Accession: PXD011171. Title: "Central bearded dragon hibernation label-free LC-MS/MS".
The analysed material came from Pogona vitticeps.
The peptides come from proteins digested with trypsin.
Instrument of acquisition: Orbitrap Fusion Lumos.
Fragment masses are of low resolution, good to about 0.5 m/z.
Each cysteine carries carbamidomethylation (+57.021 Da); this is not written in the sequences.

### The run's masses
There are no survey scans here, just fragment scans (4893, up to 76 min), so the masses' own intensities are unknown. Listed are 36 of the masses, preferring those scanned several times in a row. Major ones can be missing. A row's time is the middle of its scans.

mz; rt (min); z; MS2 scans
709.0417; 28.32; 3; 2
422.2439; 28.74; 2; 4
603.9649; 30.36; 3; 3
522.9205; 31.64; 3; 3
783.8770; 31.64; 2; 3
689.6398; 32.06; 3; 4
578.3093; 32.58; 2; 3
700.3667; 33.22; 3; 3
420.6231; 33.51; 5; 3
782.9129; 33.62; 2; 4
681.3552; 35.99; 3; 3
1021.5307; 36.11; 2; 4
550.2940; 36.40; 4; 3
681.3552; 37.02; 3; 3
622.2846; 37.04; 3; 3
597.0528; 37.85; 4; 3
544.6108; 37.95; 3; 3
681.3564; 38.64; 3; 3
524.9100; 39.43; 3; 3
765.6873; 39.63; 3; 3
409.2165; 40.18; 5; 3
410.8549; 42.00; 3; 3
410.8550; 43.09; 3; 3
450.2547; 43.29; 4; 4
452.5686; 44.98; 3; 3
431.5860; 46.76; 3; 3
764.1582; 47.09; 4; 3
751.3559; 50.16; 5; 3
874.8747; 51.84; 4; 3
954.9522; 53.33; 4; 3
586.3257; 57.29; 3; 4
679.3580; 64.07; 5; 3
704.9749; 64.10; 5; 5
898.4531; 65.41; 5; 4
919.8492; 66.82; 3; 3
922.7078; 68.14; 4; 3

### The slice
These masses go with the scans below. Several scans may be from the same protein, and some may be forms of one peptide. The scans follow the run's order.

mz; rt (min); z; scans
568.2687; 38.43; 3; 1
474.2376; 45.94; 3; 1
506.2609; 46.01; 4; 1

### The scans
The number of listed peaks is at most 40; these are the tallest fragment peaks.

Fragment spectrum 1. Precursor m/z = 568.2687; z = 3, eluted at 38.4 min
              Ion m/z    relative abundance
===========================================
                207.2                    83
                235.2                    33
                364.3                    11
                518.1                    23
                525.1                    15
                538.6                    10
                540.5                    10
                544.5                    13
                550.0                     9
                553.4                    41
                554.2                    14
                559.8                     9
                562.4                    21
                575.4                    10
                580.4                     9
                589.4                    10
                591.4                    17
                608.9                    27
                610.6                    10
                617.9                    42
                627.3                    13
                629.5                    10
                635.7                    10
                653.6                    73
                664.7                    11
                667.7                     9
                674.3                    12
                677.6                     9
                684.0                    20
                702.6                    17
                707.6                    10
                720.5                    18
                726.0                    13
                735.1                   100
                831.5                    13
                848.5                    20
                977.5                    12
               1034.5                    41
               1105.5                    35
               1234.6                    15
Rank 1: SFYAEAGEQESTKGAK
Estimated probability: 0.99
From: Bcl-2-associated transcription factor 1 isoform X1 (BCLAF1, A0A6J0SJ55)
Fragment matches:
* 207.2 = a2
* 235.2 = b2
* 518.1 = y10 2+
* 544.5 = y11-H2O 2+
* 553.4 = y11 2+
* 562.4 = prec-H2O 3+
* 591.4 = y6
* 608.9 = y12-H2O 2+
* 617.9 = y12 2+
* 653.6 = y13 2+
* 720.5 = y7
* 726.0 = y14-H2O 2+
* 735.1 = y14 2+
* 831.5 = y8-NH3
* 848.5 = y8
* 977.5 = y9
* 1034.5 = y10
* 1105.5 = y11
* 1234.6 = y12

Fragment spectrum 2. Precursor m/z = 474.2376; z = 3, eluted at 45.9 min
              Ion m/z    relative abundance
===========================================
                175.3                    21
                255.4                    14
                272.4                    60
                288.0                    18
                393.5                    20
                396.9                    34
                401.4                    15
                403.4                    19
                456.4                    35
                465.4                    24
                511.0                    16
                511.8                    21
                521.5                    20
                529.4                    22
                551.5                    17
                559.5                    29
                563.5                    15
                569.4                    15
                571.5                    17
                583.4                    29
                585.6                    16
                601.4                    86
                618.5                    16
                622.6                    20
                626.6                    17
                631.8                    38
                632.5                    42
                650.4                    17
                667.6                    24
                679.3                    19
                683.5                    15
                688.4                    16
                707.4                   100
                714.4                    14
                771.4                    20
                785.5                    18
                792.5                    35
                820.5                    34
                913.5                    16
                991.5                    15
Rank 1: SAGRFMGIEAEPR
Estimated probability: 0.99
From: Sulfurtransferase (MPST, A0A6J0T3Y8)
Fragment matches:
* 272.4 = y2
* 401.4 = y3
* 511.0 = b10 2+
* 583.4 = y5-H2O
* 601.4 = y5
* 631.8 = y11 2+
* 650.4 = b6
* 667.6 = y12 2+
* 707.4 = b7
* 714.4 = y6
* 771.4 = y7
* 820.5 = b8

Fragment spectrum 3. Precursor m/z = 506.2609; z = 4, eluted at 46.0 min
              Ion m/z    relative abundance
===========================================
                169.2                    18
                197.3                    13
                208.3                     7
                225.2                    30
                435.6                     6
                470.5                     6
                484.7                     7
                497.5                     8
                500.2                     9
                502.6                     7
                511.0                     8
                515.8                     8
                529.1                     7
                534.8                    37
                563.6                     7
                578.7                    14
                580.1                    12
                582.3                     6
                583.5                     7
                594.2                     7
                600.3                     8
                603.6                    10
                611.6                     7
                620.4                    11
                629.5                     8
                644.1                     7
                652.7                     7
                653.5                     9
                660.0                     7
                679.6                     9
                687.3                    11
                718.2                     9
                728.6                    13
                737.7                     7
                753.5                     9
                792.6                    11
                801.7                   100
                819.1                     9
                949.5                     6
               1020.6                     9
Rank 1: SHPVPAEFHATLDRSMVK
Estimated probability: 0.90
From: Sulfurtransferase (MPST, A0A6J0T3Y8)
Fragment matches:
* 225.2 = b2
* 500.2 = b5-H2O
* 511.0 = y9 2+
* 534.8 = y14 3+
* 600.3 = y16 3+
* 620.4 = y5
* 652.7 = y11 2+
* 718.2 = b7
* 792.6 = y14-H2O 2+
* 801.7 = y14 2+
* 949.5 = y8
* 1020.6 = y9

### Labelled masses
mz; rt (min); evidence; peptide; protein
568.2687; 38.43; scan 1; SFYAEAGEQESTKGAK; BCLAF1
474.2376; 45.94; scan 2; SAGRFMGIEAEPR; MPST
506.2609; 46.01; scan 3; SHPVPAEFHATLDRSMVK; MPST

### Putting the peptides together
- Scans 2 and 3: 2 peptides of Sulfurtransferase (MPST, A0A6J0T3Y8). These scans cover residues 169-186 and 207-219 of its 319 residues.